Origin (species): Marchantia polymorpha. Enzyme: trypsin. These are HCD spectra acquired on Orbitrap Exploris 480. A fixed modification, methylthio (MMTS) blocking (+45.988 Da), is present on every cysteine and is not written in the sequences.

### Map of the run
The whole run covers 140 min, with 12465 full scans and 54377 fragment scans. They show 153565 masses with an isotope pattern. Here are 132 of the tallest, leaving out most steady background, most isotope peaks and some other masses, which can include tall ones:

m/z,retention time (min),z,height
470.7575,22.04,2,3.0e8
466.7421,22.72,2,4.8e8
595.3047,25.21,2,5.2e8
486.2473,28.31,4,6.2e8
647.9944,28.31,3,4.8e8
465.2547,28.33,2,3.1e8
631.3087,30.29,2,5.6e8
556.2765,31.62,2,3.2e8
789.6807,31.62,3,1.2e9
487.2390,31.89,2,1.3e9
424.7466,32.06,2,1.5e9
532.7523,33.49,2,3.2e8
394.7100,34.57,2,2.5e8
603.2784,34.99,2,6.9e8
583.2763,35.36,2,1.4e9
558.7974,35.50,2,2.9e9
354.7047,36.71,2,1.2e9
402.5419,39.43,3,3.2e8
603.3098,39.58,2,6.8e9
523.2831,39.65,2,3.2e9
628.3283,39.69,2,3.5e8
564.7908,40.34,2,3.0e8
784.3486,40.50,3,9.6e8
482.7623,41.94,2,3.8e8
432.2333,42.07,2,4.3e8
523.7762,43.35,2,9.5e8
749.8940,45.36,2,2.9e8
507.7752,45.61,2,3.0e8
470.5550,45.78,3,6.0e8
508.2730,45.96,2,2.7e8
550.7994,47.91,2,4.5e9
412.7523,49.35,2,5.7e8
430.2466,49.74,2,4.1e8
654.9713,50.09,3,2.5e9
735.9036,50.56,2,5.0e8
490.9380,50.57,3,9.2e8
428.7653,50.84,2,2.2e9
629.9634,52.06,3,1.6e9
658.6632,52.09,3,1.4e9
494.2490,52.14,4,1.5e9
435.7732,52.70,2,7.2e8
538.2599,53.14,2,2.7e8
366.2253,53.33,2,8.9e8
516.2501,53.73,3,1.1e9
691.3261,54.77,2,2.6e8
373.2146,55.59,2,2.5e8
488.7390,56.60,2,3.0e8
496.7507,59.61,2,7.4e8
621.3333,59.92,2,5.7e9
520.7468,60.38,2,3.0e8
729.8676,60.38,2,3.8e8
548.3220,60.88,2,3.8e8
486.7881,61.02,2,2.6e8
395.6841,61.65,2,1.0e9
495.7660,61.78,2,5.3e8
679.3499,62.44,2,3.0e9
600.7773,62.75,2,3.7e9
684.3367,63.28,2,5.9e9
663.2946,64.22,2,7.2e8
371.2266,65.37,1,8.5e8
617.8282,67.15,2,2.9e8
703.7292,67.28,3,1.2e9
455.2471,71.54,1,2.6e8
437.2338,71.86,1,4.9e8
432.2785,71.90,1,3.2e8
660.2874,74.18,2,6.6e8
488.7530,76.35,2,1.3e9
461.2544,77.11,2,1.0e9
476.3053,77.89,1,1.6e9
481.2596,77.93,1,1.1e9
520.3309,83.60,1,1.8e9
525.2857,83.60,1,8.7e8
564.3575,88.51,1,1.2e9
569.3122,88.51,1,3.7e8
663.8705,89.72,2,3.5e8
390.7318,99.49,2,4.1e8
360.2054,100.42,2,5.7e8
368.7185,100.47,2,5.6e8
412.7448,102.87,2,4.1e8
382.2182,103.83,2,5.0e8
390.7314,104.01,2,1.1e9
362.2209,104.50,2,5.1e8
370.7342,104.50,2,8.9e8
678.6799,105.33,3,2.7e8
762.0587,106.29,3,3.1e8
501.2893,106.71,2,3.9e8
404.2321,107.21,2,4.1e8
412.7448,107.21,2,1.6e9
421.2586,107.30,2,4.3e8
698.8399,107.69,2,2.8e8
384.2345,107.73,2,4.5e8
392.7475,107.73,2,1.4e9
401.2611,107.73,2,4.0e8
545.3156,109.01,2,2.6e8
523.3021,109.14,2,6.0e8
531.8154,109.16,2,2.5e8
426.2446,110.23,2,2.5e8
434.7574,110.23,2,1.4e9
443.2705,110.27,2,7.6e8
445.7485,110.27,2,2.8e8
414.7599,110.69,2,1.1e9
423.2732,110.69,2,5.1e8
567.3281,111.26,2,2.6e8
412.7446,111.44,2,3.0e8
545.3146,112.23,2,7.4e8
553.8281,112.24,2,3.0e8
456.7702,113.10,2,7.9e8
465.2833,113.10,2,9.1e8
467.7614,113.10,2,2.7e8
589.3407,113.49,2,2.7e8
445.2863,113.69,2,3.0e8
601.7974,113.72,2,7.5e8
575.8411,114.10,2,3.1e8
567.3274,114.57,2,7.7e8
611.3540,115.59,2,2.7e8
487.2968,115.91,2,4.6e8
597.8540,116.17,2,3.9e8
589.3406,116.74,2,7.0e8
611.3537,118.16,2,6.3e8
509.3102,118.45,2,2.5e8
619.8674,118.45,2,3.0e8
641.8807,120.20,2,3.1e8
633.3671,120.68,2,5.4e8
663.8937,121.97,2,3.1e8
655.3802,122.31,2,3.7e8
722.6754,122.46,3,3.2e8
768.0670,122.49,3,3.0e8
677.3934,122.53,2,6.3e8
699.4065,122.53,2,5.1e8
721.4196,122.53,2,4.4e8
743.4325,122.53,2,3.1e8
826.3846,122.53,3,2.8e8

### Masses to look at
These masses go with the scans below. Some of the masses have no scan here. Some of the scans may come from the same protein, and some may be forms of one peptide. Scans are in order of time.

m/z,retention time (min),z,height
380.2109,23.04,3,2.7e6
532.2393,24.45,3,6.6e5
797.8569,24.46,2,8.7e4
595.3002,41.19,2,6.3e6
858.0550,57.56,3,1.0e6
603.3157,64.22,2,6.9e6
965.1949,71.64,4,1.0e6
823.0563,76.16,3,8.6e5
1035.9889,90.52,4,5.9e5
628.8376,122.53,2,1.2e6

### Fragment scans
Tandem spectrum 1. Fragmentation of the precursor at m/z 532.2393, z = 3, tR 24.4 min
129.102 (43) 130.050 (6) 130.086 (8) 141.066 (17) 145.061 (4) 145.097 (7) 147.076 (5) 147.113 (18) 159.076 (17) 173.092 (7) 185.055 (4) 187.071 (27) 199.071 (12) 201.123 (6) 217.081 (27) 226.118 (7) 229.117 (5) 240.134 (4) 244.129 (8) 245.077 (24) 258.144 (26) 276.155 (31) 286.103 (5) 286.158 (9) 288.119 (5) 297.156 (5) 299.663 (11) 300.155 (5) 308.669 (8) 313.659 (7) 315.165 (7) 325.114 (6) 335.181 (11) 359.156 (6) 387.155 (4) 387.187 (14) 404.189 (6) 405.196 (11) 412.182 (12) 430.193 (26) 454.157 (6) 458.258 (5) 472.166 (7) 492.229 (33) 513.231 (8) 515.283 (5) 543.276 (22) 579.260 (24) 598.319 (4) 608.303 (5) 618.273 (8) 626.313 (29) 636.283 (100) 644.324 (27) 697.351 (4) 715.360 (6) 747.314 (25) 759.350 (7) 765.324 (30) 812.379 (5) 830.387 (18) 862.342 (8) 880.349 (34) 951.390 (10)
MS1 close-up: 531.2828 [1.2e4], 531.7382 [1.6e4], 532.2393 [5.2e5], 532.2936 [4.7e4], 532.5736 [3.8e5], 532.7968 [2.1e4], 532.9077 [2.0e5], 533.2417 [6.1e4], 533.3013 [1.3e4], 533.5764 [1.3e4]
Fragment assignments:
y1 +K: 147.113
y2 +E: 276.155
y3 +E: 405.196
y4 +S: 492.229
y5 +S: 579.260
y6 +G: 636.283
y7 +E: 765.324
y8 +D: 880.349
y9 +A: 951.390
b2 +AD: 187.071
b3 +K: 315.165
b4 +D: 430.193
b5 +L: 543.276
b6 +T: 644.324
b7 +A: 715.360
b8 +D: 830.387
y1-H2O: 129.102
y1-NH3: 130.086
y2-H2O: 258.144
y3-H2O: 387.187
y6-H2O: 618.273
y7-H2O: 747.314
y8-H2O: 862.342
b3-H2O: 297.156
b4-H2O: 412.182
b6-H2O: 626.313
b6-H2O++: 313.659
b7-H2O: 697.351
b8-H2O: 812.379
a2: 159.076
a5: 515.283
internal GS: 145.061
internal TA-CO: 145.097
internal TA: 173.092
internal SE-H2O: 199.071
internal DL-CO: 201.123
internal SE: 217.081
internal DL: 229.117
internal DK: 244.129
internal DE: 245.077
internal TAD: 288.119
internal DKD: 359.156
internal KDLT: 458.258
Top hit: ADKDLTADEGSSEEK
ID confidence: 99%
From: Uncharacterized protein (MARPO_0081s0068, A0A2R6WKH0)

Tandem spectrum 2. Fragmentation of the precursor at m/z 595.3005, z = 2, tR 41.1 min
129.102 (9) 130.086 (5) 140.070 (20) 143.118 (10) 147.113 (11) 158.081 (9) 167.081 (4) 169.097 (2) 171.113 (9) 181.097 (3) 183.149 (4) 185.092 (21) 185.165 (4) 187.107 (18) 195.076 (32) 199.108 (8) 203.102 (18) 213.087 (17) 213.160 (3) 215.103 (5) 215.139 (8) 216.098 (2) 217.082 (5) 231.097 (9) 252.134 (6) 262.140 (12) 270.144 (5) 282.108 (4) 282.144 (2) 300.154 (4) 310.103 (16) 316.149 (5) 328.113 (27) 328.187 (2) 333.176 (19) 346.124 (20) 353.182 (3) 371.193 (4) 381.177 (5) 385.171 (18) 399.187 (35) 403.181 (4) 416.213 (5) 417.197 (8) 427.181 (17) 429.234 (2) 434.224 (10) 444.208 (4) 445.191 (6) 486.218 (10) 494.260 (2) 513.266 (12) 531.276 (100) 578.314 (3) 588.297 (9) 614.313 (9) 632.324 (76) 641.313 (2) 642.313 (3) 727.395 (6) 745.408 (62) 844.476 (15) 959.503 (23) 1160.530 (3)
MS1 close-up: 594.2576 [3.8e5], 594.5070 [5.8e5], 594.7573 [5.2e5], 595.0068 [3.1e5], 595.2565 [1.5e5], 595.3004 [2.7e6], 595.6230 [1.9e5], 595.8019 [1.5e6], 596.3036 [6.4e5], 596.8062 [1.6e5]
Fragment assignments:
y1 +K: 147.113
y2 +D: 262.140
y3 +A: 333.176
y4 +T: 434.224
y5 +P: 531.276
y6 +T: 632.324
y7 +I: 745.408
y8 +V: 844.476
y9 +D: 959.503
b2 +ET: 231.097
b3 +D: 346.124
b4 +V: 445.191
y1-H2O: 129.102
y1-NH3: 130.086
y3-NH3: 316.149
y4-H2O: 416.213
y4-NH3: 417.197
y5-H2O: 513.266
y6-H2O: 614.313
y7-H2O: 727.395
b2-H2O: 213.087
b3-H2O: 328.113
b4-H2O: 427.181
b6-H2O: 641.313
a2: 203.102
internal TP-CO: 171.113
internal TP-H2O: 181.097
internal VI-CO: 185.165
internal DV-CO: 187.107
internal TP: 199.108
internal VI: 213.160
internal DV: 215.103
internal IT: 215.139
internal TD: 217.082
internal PTA-H2O: 252.134
internal PTA: 270.144
internal TPT-H2O: 282.144
internal TPT: 300.154
internal DVI: 328.187
internal TPTA: 371.193
internal PTAD: 385.171
internal TDVI: 429.234
Top hit: ETDVITPTADK
ID confidence: 99%
From: Uncharacterized protein (MARPO_0081s0068, A0A2R6WKH0)

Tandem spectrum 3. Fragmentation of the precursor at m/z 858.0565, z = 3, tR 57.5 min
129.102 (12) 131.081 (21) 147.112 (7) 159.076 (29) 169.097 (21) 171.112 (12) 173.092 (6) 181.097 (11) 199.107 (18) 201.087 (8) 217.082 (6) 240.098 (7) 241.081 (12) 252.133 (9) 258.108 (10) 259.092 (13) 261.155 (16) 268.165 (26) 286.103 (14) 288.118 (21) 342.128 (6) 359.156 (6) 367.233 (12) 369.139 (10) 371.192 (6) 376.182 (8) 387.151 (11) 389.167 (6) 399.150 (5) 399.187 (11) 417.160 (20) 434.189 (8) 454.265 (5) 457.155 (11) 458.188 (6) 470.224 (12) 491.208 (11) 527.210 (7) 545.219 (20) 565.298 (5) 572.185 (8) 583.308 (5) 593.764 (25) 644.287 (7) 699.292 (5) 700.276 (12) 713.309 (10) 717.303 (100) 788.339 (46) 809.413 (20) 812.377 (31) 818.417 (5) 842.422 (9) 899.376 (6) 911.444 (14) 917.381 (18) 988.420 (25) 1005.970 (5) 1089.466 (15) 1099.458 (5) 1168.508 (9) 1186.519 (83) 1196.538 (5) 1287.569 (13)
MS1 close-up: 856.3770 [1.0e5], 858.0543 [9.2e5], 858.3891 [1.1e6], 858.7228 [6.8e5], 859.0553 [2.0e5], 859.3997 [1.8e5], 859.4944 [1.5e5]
Fragment assignments:
y1 +K: 147.112
y2 +N: 261.155
y2++: 131.081
y3 +D: 376.182
y4 +D: 491.208
y6 +PE: 717.303
y6++: 359.156
y7 +A: 788.339
y8 +E: 917.381
y9 +A: 988.420
y10 +T: 1089.466
y11 +P: 1186.519
y11++: 593.764
y12 +T: 1287.569
y12++: 644.287
b2 +SA: 159.076
b3 +E: 288.118
b4 +E: 417.160
b5 +Q: 545.219
b7 +PA: 713.309
b8 +V: 812.377
b9 +V: 911.444
y1-H2O: 129.102
y6-H2O: 699.292
y6-NH3: 700.276
y8-H2O: 899.376
y11-H2O: 1168.508
b4-H2O: 399.150
b5-H2O: 527.210
b12-H2O: 1196.538
a4: 389.167
internal PA: 169.097
internal AV: 171.112
internal AT: 173.092
internal TP-H2O: 181.097
internal TP: 199.107
internal AE: 201.087
internal SE: 217.082
internal EQ-H2O: 240.098
internal EE-H2O: 241.081
internal EQ: 258.108
internal EE: 259.092
internal PAV: 268.165
internal PED: 342.128
internal PAVV: 367.233
internal EEQ-H2O: 369.139
internal ATPT: 371.192
internal EEQ: 387.151
internal PTAE: 399.187
internal PAVVS: 454.265
internal PEDD: 457.155
internal AEEQ: 458.188
internal PTAEA: 470.224
internal PAVVSE: 583.308
Top hit: SAEEQPAVVSESATPTAEAPEDDNK
ID confidence: 99%
From: Uncharacterized protein (MARPO_0081s0068, A0A2R6WKH0)

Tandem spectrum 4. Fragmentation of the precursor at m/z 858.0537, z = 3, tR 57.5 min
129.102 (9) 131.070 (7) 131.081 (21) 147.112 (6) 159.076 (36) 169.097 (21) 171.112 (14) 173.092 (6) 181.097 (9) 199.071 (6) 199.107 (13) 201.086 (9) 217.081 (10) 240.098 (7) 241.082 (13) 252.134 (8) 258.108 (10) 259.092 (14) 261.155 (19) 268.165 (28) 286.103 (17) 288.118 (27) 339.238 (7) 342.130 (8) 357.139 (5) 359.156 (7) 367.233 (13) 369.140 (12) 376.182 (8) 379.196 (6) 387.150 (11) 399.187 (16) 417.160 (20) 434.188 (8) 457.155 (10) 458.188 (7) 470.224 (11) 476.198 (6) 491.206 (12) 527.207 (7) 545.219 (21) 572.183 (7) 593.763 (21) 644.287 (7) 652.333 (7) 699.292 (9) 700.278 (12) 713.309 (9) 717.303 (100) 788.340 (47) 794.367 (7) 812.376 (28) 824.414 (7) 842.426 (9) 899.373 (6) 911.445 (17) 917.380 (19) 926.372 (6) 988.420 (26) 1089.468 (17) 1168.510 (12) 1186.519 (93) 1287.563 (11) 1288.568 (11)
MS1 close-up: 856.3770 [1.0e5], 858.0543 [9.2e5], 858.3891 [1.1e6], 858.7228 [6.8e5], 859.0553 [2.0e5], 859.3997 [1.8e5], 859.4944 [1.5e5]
Same precursor as scan 3 and at about the same time. Recurring here: that scan's y7, y8, y9, y10, y11, y11++, y12 and y12++.
Fragment assignments:
y1 +K: 147.112
y2 +N: 261.155
y2++: 131.081
y3 +D: 376.182
y4 +D: 491.206
y6 +PE: 717.303
y6++: 359.156
y7 +A: 788.340
y8 +E: 917.380
y9 +A: 988.420
y10 +T: 1089.468
y11 +P: 1186.519
y11++: 593.763
y12 +T: 1287.563
y12++: 644.287
b2 +SA: 159.076
b3 +E: 288.118
b4 +E: 417.160
b5 +Q: 545.219
b7 +PA: 713.309
b8 +V: 812.376
b9 +V: 911.445
y1-H2O: 129.102
y6-H2O: 699.292
y6-NH3: 700.278
y8-H2O: 899.373
y11-H2O: 1168.510
b5-H2O: 527.207
b8-H2O: 794.367
internal PA: 169.097
internal AV: 171.112
internal AT: 173.092
internal TP-H2O: 181.097
internal SE-H2O: 199.071
internal TP: 199.107
internal AE: 201.086
internal SE: 217.081
internal EQ-H2O: 240.098
internal EE-H2O: 241.082
internal EQ: 258.108
internal EE: 259.092
internal PAV: 268.165
internal PED: 342.130
internal PAVV: 367.233
internal EEQ-H2O: 369.140
internal EEQ: 387.150
internal PTAE: 399.187
internal PEDD: 457.155
internal AEEQ: 458.188
internal PTAEA: 470.224
y12 isotope: 1288.568
Top hit: SAEEQPAVVSESATPTAEAPEDDNK
ID confidence: 99%
From: Uncharacterized protein (MARPO_0081s0068, A0A2R6WKH0)

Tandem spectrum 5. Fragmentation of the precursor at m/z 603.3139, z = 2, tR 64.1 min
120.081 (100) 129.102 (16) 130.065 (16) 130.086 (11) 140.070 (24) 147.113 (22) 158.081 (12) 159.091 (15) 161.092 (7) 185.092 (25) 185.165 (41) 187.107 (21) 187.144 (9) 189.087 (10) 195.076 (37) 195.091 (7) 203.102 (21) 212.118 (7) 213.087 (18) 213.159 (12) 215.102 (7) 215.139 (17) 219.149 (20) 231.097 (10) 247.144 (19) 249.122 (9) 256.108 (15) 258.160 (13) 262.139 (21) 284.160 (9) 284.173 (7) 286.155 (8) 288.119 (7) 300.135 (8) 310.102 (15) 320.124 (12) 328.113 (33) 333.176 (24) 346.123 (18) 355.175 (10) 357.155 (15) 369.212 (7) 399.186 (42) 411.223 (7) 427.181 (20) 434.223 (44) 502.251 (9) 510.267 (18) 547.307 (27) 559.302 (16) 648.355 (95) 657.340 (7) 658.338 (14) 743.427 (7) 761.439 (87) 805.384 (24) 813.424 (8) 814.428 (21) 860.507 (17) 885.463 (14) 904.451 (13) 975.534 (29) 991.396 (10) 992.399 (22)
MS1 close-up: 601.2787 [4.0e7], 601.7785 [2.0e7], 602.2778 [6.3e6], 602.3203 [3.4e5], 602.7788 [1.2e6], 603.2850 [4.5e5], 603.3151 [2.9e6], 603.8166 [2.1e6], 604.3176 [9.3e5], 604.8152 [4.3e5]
Fragment assignments:
y1 +K: 147.113
y2 +D: 262.139
y3 +A: 333.176
y4 +T: 434.223
y5 +L: 547.307
y6 +T: 648.355
y7 +I: 761.439
y8 +V: 860.507
y9 +D: 975.534
b2 +ET: 231.097
b3 +D: 346.123
y1-H2O: 129.102
y1-NH3: 130.086
y7-H2O: 743.427
b2-H2O: 213.087
b3-H2O: 328.113
b4-H2O: 427.181
a2: 203.102
internal TAD: 288.119
Top hit: ETDVITLTADK
ID confidence: 99%
From: Uncharacterized protein (MARPO_0081s0068, A0A2R6WKH0)

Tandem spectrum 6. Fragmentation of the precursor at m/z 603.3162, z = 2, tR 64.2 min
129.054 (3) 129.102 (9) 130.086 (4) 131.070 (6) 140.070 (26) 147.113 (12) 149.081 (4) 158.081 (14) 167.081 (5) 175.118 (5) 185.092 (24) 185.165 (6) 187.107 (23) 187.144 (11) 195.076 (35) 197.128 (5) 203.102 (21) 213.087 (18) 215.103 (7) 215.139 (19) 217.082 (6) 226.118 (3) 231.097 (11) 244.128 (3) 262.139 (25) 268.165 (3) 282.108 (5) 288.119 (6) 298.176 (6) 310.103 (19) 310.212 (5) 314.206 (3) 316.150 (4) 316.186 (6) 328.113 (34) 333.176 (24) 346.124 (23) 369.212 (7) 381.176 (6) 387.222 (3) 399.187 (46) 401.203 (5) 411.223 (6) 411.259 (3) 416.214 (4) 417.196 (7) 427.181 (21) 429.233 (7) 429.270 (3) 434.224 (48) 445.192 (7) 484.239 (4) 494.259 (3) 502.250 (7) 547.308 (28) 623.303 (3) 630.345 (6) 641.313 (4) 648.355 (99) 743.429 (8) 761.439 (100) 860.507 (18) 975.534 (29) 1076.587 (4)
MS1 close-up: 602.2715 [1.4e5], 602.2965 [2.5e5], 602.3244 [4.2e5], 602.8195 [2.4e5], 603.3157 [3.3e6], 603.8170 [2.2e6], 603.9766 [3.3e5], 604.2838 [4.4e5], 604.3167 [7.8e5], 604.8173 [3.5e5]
The same precursor as scan 5 and at about the same time. The peaks in common include that scan's y2, y3, y4, y5, y6, y7, y8 and y9.
Fragment assignments:
y1 +K: 147.113
y2 +D: 262.139
y3 +A: 333.176
y4 +T: 434.224
y5 +L: 547.308
y6 +T: 648.355
y7 +I: 761.439
y8 +V: 860.507
y9 +D: 975.534
y10 +T: 1076.587
b2 +ET: 231.097
b3 +D: 346.124
b4 +V: 445.192
y1-H2O: 129.102
y1-NH3: 130.086
y2-H2O: 244.128
y3-NH3: 316.150
y4-H2O: 416.214
y4-NH3: 417.196
y6-H2O: 630.345
y7-H2O: 743.429
b2-H2O: 213.087
b3-H2O: 328.113
b4-H2O: 427.181
b6-H2O: 641.313
a2: 203.102
internal DV-CO: 187.107
internal IT-CO: 187.144
internal IT-H2O: 197.128
internal DV: 215.103
internal IT: 215.139
internal TD: 217.082
internal TAD: 288.119
internal TLT-H2O: 298.176
internal VIT: 314.206
internal TLT: 316.186
internal TLTA: 387.222
internal LTAD: 401.203
internal TDVI: 429.233
internal ITLT: 429.270
Top hit: ETDVITLTADK
ID confidence: 99%
From: Uncharacterized protein (MARPO_0081s0068, A0A2R6WKH0)

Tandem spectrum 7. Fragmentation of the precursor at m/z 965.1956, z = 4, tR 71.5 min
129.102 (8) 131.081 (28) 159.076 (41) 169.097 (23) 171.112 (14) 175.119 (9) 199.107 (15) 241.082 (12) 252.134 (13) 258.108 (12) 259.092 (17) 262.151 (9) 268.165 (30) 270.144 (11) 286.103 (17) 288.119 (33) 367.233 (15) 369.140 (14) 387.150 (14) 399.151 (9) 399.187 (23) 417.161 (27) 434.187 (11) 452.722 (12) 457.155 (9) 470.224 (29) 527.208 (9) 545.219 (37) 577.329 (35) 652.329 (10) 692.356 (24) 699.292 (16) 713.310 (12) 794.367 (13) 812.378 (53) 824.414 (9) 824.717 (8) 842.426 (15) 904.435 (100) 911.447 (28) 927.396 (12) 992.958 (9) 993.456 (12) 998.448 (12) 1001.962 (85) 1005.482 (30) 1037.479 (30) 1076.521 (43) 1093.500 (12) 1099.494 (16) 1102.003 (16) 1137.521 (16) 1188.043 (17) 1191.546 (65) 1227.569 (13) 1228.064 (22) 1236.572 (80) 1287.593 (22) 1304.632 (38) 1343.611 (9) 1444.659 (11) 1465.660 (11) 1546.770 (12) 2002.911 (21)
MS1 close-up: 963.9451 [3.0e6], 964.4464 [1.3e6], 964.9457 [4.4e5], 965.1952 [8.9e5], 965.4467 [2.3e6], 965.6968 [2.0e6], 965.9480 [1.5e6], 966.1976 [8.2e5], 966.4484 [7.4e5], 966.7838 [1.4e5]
Against scan 3, the neutral mass is about 1285.61 Da heavier. The peaks in common include that scan's b2, b3, b4, b5, b7, b8 and b9. Shifted by that mass, divided by the ion's charge: that scan's y2 to 1546.770 (y14 here), y6 to 2002.911 (y18 here), y6++ to 1001.962 (y18++ here), y11++ to 1236.572 (y23++ here).
Fragment assignments:
y1 +R: 175.119
y2 +S: 262.151
y5 +TTL: 577.329
y6 +D: 692.356
y8 +PD: 904.435
y8++: 452.722
y9 +T: 1005.482
y10 +A: 1076.521
y11 +D: 1191.546
y12 +I: 1304.632
y14 +NK: 1546.770
y18: 2002.911
y18++: 1001.962
y19++ +A: 1037.479
y20++ +E: 1102.003
y21++ +A: 1137.521
y22++ +T: 1188.043
y23++ +P: 1236.572
y23+++: 824.717
b2 +SA: 159.076
b3 +E: 288.119
b4 +E: 417.161
b5 +Q: 545.219
b7 +PA: 713.310
b8 +V: 812.378
b9 +V: 911.447
y12-NH3: 1287.593
y18-H2O++: 992.958
y18-NH3++: 993.456
y23-H2O++: 1227.569
y23-NH3++: 1228.064
b4-H2O: 399.151
b5-H2O: 527.208
b8-H2O: 794.367
a2: 131.081
internal PA: 169.097
internal AV: 171.112
internal TP: 199.107
internal EE-H2O: 241.082
internal ATP-H2O: 252.134
internal EQ: 258.108
internal EE: 259.092
internal PAV: 268.165
internal ATP: 270.144
internal PAVV: 367.233
internal EEQ-H2O: 369.140
internal EEQ: 387.150
internal PTAE: 399.187
internal PEDD: 457.155
internal PTAEA: 470.224
internal PEDDNK: 699.292
Top hit: SAEEQPAVVSESATPTAEAPEDDNKIDATPDDTTLSR
ID confidence: 99%
From: Uncharacterized protein (MARPO_0081s0068, A0A2R6WKH0)

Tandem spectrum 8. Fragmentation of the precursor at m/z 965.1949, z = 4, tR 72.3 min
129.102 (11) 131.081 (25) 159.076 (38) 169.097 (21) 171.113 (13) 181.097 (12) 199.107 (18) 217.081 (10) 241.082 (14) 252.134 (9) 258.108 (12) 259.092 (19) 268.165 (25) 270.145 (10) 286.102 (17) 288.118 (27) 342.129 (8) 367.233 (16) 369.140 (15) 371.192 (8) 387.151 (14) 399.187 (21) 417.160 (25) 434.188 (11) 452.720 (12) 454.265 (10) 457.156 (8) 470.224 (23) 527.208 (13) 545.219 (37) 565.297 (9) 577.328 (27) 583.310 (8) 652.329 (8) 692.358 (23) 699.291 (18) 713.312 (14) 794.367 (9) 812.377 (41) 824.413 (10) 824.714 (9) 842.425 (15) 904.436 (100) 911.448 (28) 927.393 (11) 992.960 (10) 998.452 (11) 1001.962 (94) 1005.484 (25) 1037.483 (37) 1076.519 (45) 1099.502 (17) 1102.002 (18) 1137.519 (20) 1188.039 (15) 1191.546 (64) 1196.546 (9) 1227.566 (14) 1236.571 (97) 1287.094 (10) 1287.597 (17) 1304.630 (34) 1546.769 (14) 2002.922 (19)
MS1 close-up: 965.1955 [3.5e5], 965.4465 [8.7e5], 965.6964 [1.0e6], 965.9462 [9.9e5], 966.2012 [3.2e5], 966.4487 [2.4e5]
The same precursor as scan 7. Shared peaks include that scan's y18, y18++, y19++, y20++, y21++, y22++, y23++ and y23+++.
Fragment assignments:
y5: 577.328
y6 +D: 692.358
y8 +PD: 904.436
y8++: 452.720
y9 +T: 1005.484
y10 +A: 1076.519
y11 +D: 1191.546
y12 +I: 1304.630
y14 +NK: 1546.769
y18: 2002.922
y18++: 1001.962
y19++ +A: 1037.483
y20++ +E: 1102.002
y21++ +A: 1137.519
y22++ +T: 1188.039
y23++ +P: 1236.571
y23+++: 824.714
y24++ +T: 1287.094
b2 +SA: 159.076
b3 +E: 288.118
b4 +E: 417.160
b5 +Q: 545.219
b7 +PA: 713.312
b8 +V: 812.377
b9 +V: 911.448
y12-NH3: 1287.597
y18-H2O++: 992.960
y23-H2O++: 1227.566
b5-H2O: 527.208
b8-H2O: 794.367
b12-H2O: 1196.546
a2: 131.081
internal PA: 169.097
internal AV: 171.113
internal TP-H2O: 181.097
internal TP: 199.107
internal SE: 217.081
internal EE-H2O: 241.082
internal ATP-H2O: 252.134
internal EQ: 258.108
internal EE: 259.092
internal PAV: 268.165
internal ATP: 270.145
internal PED: 342.129
internal PAVV: 367.233
internal EEQ-H2O: 369.140
internal ATPT: 371.192
internal EEQ: 387.151
internal PTAE: 399.187
internal PAVVS: 454.265
internal PEDD: 457.156
internal PTAEA: 470.224
internal PAVVSE: 583.310
internal PEDDNK: 699.291
Top hit: SAEEQPAVVSESATPTAEAPEDDNKIDATPDDTTLSR
ID confidence: 99%
From: Uncharacterized protein (MARPO_0081s0068, A0A2R6WKH0)

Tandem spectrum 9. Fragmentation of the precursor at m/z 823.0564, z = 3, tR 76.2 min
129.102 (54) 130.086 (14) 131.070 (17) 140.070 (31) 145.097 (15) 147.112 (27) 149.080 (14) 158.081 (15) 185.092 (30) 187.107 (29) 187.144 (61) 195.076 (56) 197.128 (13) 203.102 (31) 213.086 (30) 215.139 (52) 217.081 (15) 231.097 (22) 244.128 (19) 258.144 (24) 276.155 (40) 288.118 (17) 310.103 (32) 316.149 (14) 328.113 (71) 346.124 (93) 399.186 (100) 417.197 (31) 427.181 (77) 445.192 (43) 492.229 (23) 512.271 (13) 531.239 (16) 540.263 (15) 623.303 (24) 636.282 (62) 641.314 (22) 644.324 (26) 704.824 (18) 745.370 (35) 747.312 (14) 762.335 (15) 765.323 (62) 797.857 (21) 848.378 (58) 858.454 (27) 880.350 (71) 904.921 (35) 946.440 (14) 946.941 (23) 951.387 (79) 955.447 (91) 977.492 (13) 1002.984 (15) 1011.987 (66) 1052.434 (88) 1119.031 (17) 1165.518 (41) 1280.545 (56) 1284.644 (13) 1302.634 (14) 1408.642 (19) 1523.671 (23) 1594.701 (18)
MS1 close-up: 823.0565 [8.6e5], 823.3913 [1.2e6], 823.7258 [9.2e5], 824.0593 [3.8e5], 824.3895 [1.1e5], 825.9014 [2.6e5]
Against scan 1, this peptide measures about 872.45 Da heavier. The peaks in common include that scan's y1, y2, y4, y6, y7, y8 and y9. Shifted by that mass: scan 1's b4 to 1302.634 (b12 here).
Fragment assignments:
y1 +K: 147.112
y2 +E: 276.155
y3++ +E: 203.102
y4 +S: 492.229
y6 +GS: 636.282
y7 +E: 765.323
y8 +D: 880.350
y9 +A: 951.387
y10 +T: 1052.434
y11 +L: 1165.518
y12 +D: 1280.545
y13 +K: 1408.642
y13++: 704.824
y14 +D: 1523.671
y14++: 762.335
y15 +A: 1594.701
y15++: 797.857
y16++ +T: 848.378
y17++ +L: 904.921
y18++ +T: 955.447
y19++ +I: 1011.987
y21++ +DV: 1119.031
b2 +ET: 231.097
b3 +D: 346.124
b4 +V: 445.192
b12: 1302.634
y1-H2O: 129.102
y1-NH3: 130.086
y2-H2O: 258.144
y7-H2O: 747.312
y18-H2O++: 946.440
y19-H2O++: 1002.984
b2-H2O: 213.086
b3-H2O: 328.113
b4-H2O: 427.181
b5-H2O: 540.263
b6-H2O: 641.314
a4: 417.197
internal IT-CO: 187.144
internal IT-H2O: 197.128
internal IT: 215.139
internal TD: 217.081
internal DK: 244.128
internal TAD: 288.118
internal TDV: 316.149
y18-H2O++ isotope: 946.941
Top hit: ETDVITLTADKDLTADEGSSEEK
ID confidence: 99%
From: Uncharacterized protein (MARPO_0081s0068, A0A2R6WKH0)

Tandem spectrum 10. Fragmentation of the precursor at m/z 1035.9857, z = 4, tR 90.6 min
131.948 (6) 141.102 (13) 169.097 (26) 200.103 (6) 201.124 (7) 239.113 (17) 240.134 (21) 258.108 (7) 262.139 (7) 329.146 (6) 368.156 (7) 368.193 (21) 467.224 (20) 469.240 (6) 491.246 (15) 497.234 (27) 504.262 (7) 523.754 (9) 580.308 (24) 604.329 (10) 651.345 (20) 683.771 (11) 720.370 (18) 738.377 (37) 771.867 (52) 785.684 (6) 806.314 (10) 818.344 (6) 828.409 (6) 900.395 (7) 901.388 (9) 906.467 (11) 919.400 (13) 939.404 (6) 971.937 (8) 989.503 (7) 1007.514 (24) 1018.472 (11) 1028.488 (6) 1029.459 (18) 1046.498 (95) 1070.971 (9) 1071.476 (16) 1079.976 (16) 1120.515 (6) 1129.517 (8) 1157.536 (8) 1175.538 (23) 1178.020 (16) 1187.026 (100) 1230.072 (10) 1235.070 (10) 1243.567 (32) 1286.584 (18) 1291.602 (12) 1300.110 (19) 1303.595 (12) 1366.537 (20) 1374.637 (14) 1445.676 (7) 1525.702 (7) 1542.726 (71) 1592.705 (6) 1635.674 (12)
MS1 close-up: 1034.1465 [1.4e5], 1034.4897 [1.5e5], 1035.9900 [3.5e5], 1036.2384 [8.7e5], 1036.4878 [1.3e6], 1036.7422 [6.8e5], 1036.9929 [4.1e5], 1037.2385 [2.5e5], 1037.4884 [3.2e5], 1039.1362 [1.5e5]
Fragment assignments:
y2 +DK: 262.139
y4 +TQ: 491.246
y5 +L: 604.329
y9: 1046.498
y9++: 523.754
y10 +E: 1175.538
y11 +Q: 1303.595
y12 +A: 1374.637
y13 +A: 1445.676
y14 +P: 1542.726
y14++: 771.867
y15++ +L: 828.409
y23++: 1286.584
b2 +HT: 239.113
b3 +E: 368.156
b4 +V: 467.224
b5 +I: 580.308
b6 +A: 651.345
b7 +S: 738.377
b9 +PA: 906.467
b10 +T: 1007.514
b10++: 504.262
b18++: 971.937
b19++ +D: 1029.459
b20++ +T: 1079.976
b21++ +V: 1129.517
b22++ +D: 1187.026
b23++ +I: 1243.567
b24++ +L: 1300.110
y9-H2O: 1028.488
y10-H2O: 1157.536
y14-NH3: 1525.702
b7-H2O: 720.370
b10-H2O: 989.503
b20-H2O++: 1070.971
b21-H2O++: 1120.515
b22-H2O++: 1178.020
b24-NH3++: 1291.602
internal PA-CO: 141.102
internal PA: 169.097
internal AQ: 200.103
internal TV: 201.124
internal PAA: 240.134
internal EQ: 258.108
internal AEQ: 329.146
internal PAAQ: 368.193
internal PAAQE: 497.234
b20-H2O++ isotope: 1071.476
Top hit: HTEVIASPATPAEQHDEEDTVDILPAAQEPTEDLTQDK
ID confidence: 99%
From: Uncharacterized protein (MARPO_0081s0068, A0A2R6WKH0)

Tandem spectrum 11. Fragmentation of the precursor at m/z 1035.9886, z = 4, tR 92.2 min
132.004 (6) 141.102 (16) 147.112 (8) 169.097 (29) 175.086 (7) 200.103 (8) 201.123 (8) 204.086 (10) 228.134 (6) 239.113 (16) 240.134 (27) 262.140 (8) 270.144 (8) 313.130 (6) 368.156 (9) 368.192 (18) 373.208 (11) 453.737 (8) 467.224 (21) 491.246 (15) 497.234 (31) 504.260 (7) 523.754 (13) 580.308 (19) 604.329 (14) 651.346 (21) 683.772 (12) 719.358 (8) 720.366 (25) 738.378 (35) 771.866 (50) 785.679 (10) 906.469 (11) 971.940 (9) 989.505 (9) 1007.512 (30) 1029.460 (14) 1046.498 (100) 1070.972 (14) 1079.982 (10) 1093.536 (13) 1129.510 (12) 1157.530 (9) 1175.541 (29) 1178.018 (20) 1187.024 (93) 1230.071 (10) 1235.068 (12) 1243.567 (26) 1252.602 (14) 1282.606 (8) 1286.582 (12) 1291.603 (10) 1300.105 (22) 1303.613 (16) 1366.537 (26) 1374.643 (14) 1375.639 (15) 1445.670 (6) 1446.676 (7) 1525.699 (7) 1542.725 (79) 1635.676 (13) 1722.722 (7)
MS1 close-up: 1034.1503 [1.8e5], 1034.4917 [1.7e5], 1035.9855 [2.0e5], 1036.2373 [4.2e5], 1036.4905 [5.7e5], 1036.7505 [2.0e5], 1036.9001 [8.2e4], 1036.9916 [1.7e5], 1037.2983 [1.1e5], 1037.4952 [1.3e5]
Same precursor as scan 10, but 2 min later. Shared peaks include that scan's y9, y9++, y10, y12, y13, y14, y14++ and y23++.
Fragment assignments:
y1 +K: 147.112
y2 +D: 262.140
y4 +TQ: 491.246
y5 +L: 604.329
y6 +D: 719.358
y9 +PTE: 1046.498
y9++: 523.754
y10 +E: 1175.541
y12 +AQ: 1374.643
y13 +A: 1445.670
y14 +P: 1542.725
y14++: 771.866
y23++: 1286.582
b2 +HT: 239.113
b3 +E: 368.156
b4 +V: 467.224
b5 +I: 580.308
b6 +A: 651.346
b7 +S: 738.378
b9 +PA: 906.469
b9++: 453.737
b10 +T: 1007.512
b10++: 504.260
b18++: 971.940
b19++ +D: 1029.460
b20++ +T: 1079.982
b21++ +V: 1129.510
b22++ +D: 1187.024
b23++ +I: 1243.567
b24++ +L: 1300.105
y10-H2O: 1157.530
y14-NH3: 1525.699
b7-H2O: 720.366
b10-H2O: 989.505
b20-H2O++: 1070.972
b22-H2O++: 1178.018
b24-NH3++: 1291.603
b26-NH3++: 1375.639
internal PA-CO: 141.102
internal PA: 169.097
internal AQ: 200.103
internal TV: 201.123
internal PAA: 240.134
internal PAT: 270.144
internal PAAQ: 368.192
internal PAAQE: 497.234
y13 isotope: 1446.676
Top hit: HTEVIASPATPAEQHDEEDTVDILPAAQEPTEDLTQDK
ID confidence: 99%
From: Uncharacterized protein (MARPO_0081s0068, A0A2R6WKH0)

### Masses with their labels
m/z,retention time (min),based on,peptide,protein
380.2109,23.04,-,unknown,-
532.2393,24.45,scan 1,ADKDLTADEGSSEEK,Uncharacterized protein (A0A2R6WKH0)
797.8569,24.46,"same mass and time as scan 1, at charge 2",ADKDLTADEGSSEEK,Uncharacterized protein (A0A2R6WKH0)
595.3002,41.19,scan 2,ETDVITPTADK,Uncharacterized protein (A0A2R6WKH0)
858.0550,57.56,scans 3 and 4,SAEEQPAVVSESATPTAEAPEDDNK,Uncharacterized protein (A0A2R6WKH0)
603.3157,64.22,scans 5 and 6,ETDVITLTADK,Uncharacterized protein (A0A2R6WKH0)
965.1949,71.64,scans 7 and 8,SAEEQPAVVSESATPTAEAPEDDNKIDATPDDTTLSR,Uncharacterized protein (A0A2R6WKH0)
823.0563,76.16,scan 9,ETDVITLTADKDLTADEGSSEEK,Uncharacterized protein (A0A2R6WKH0)
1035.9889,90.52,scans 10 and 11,HTEVIASPATPAEQHDEEDTVDILPAAQEPTEDLTQDK,Uncharacterized protein (A0A2R6WKH0)
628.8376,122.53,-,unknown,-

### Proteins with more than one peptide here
- Scans 1, 2, 3, 4, 5, 6, 7, 8, 9, 10 and 11: 7 peptides of Uncharacterized protein (MARPO_0081s0068, A0A2R6WKH0). These scans cover residues 2150-2172, 2260-2282, 2315-2352 and 2361-2397 of its 9934 residues.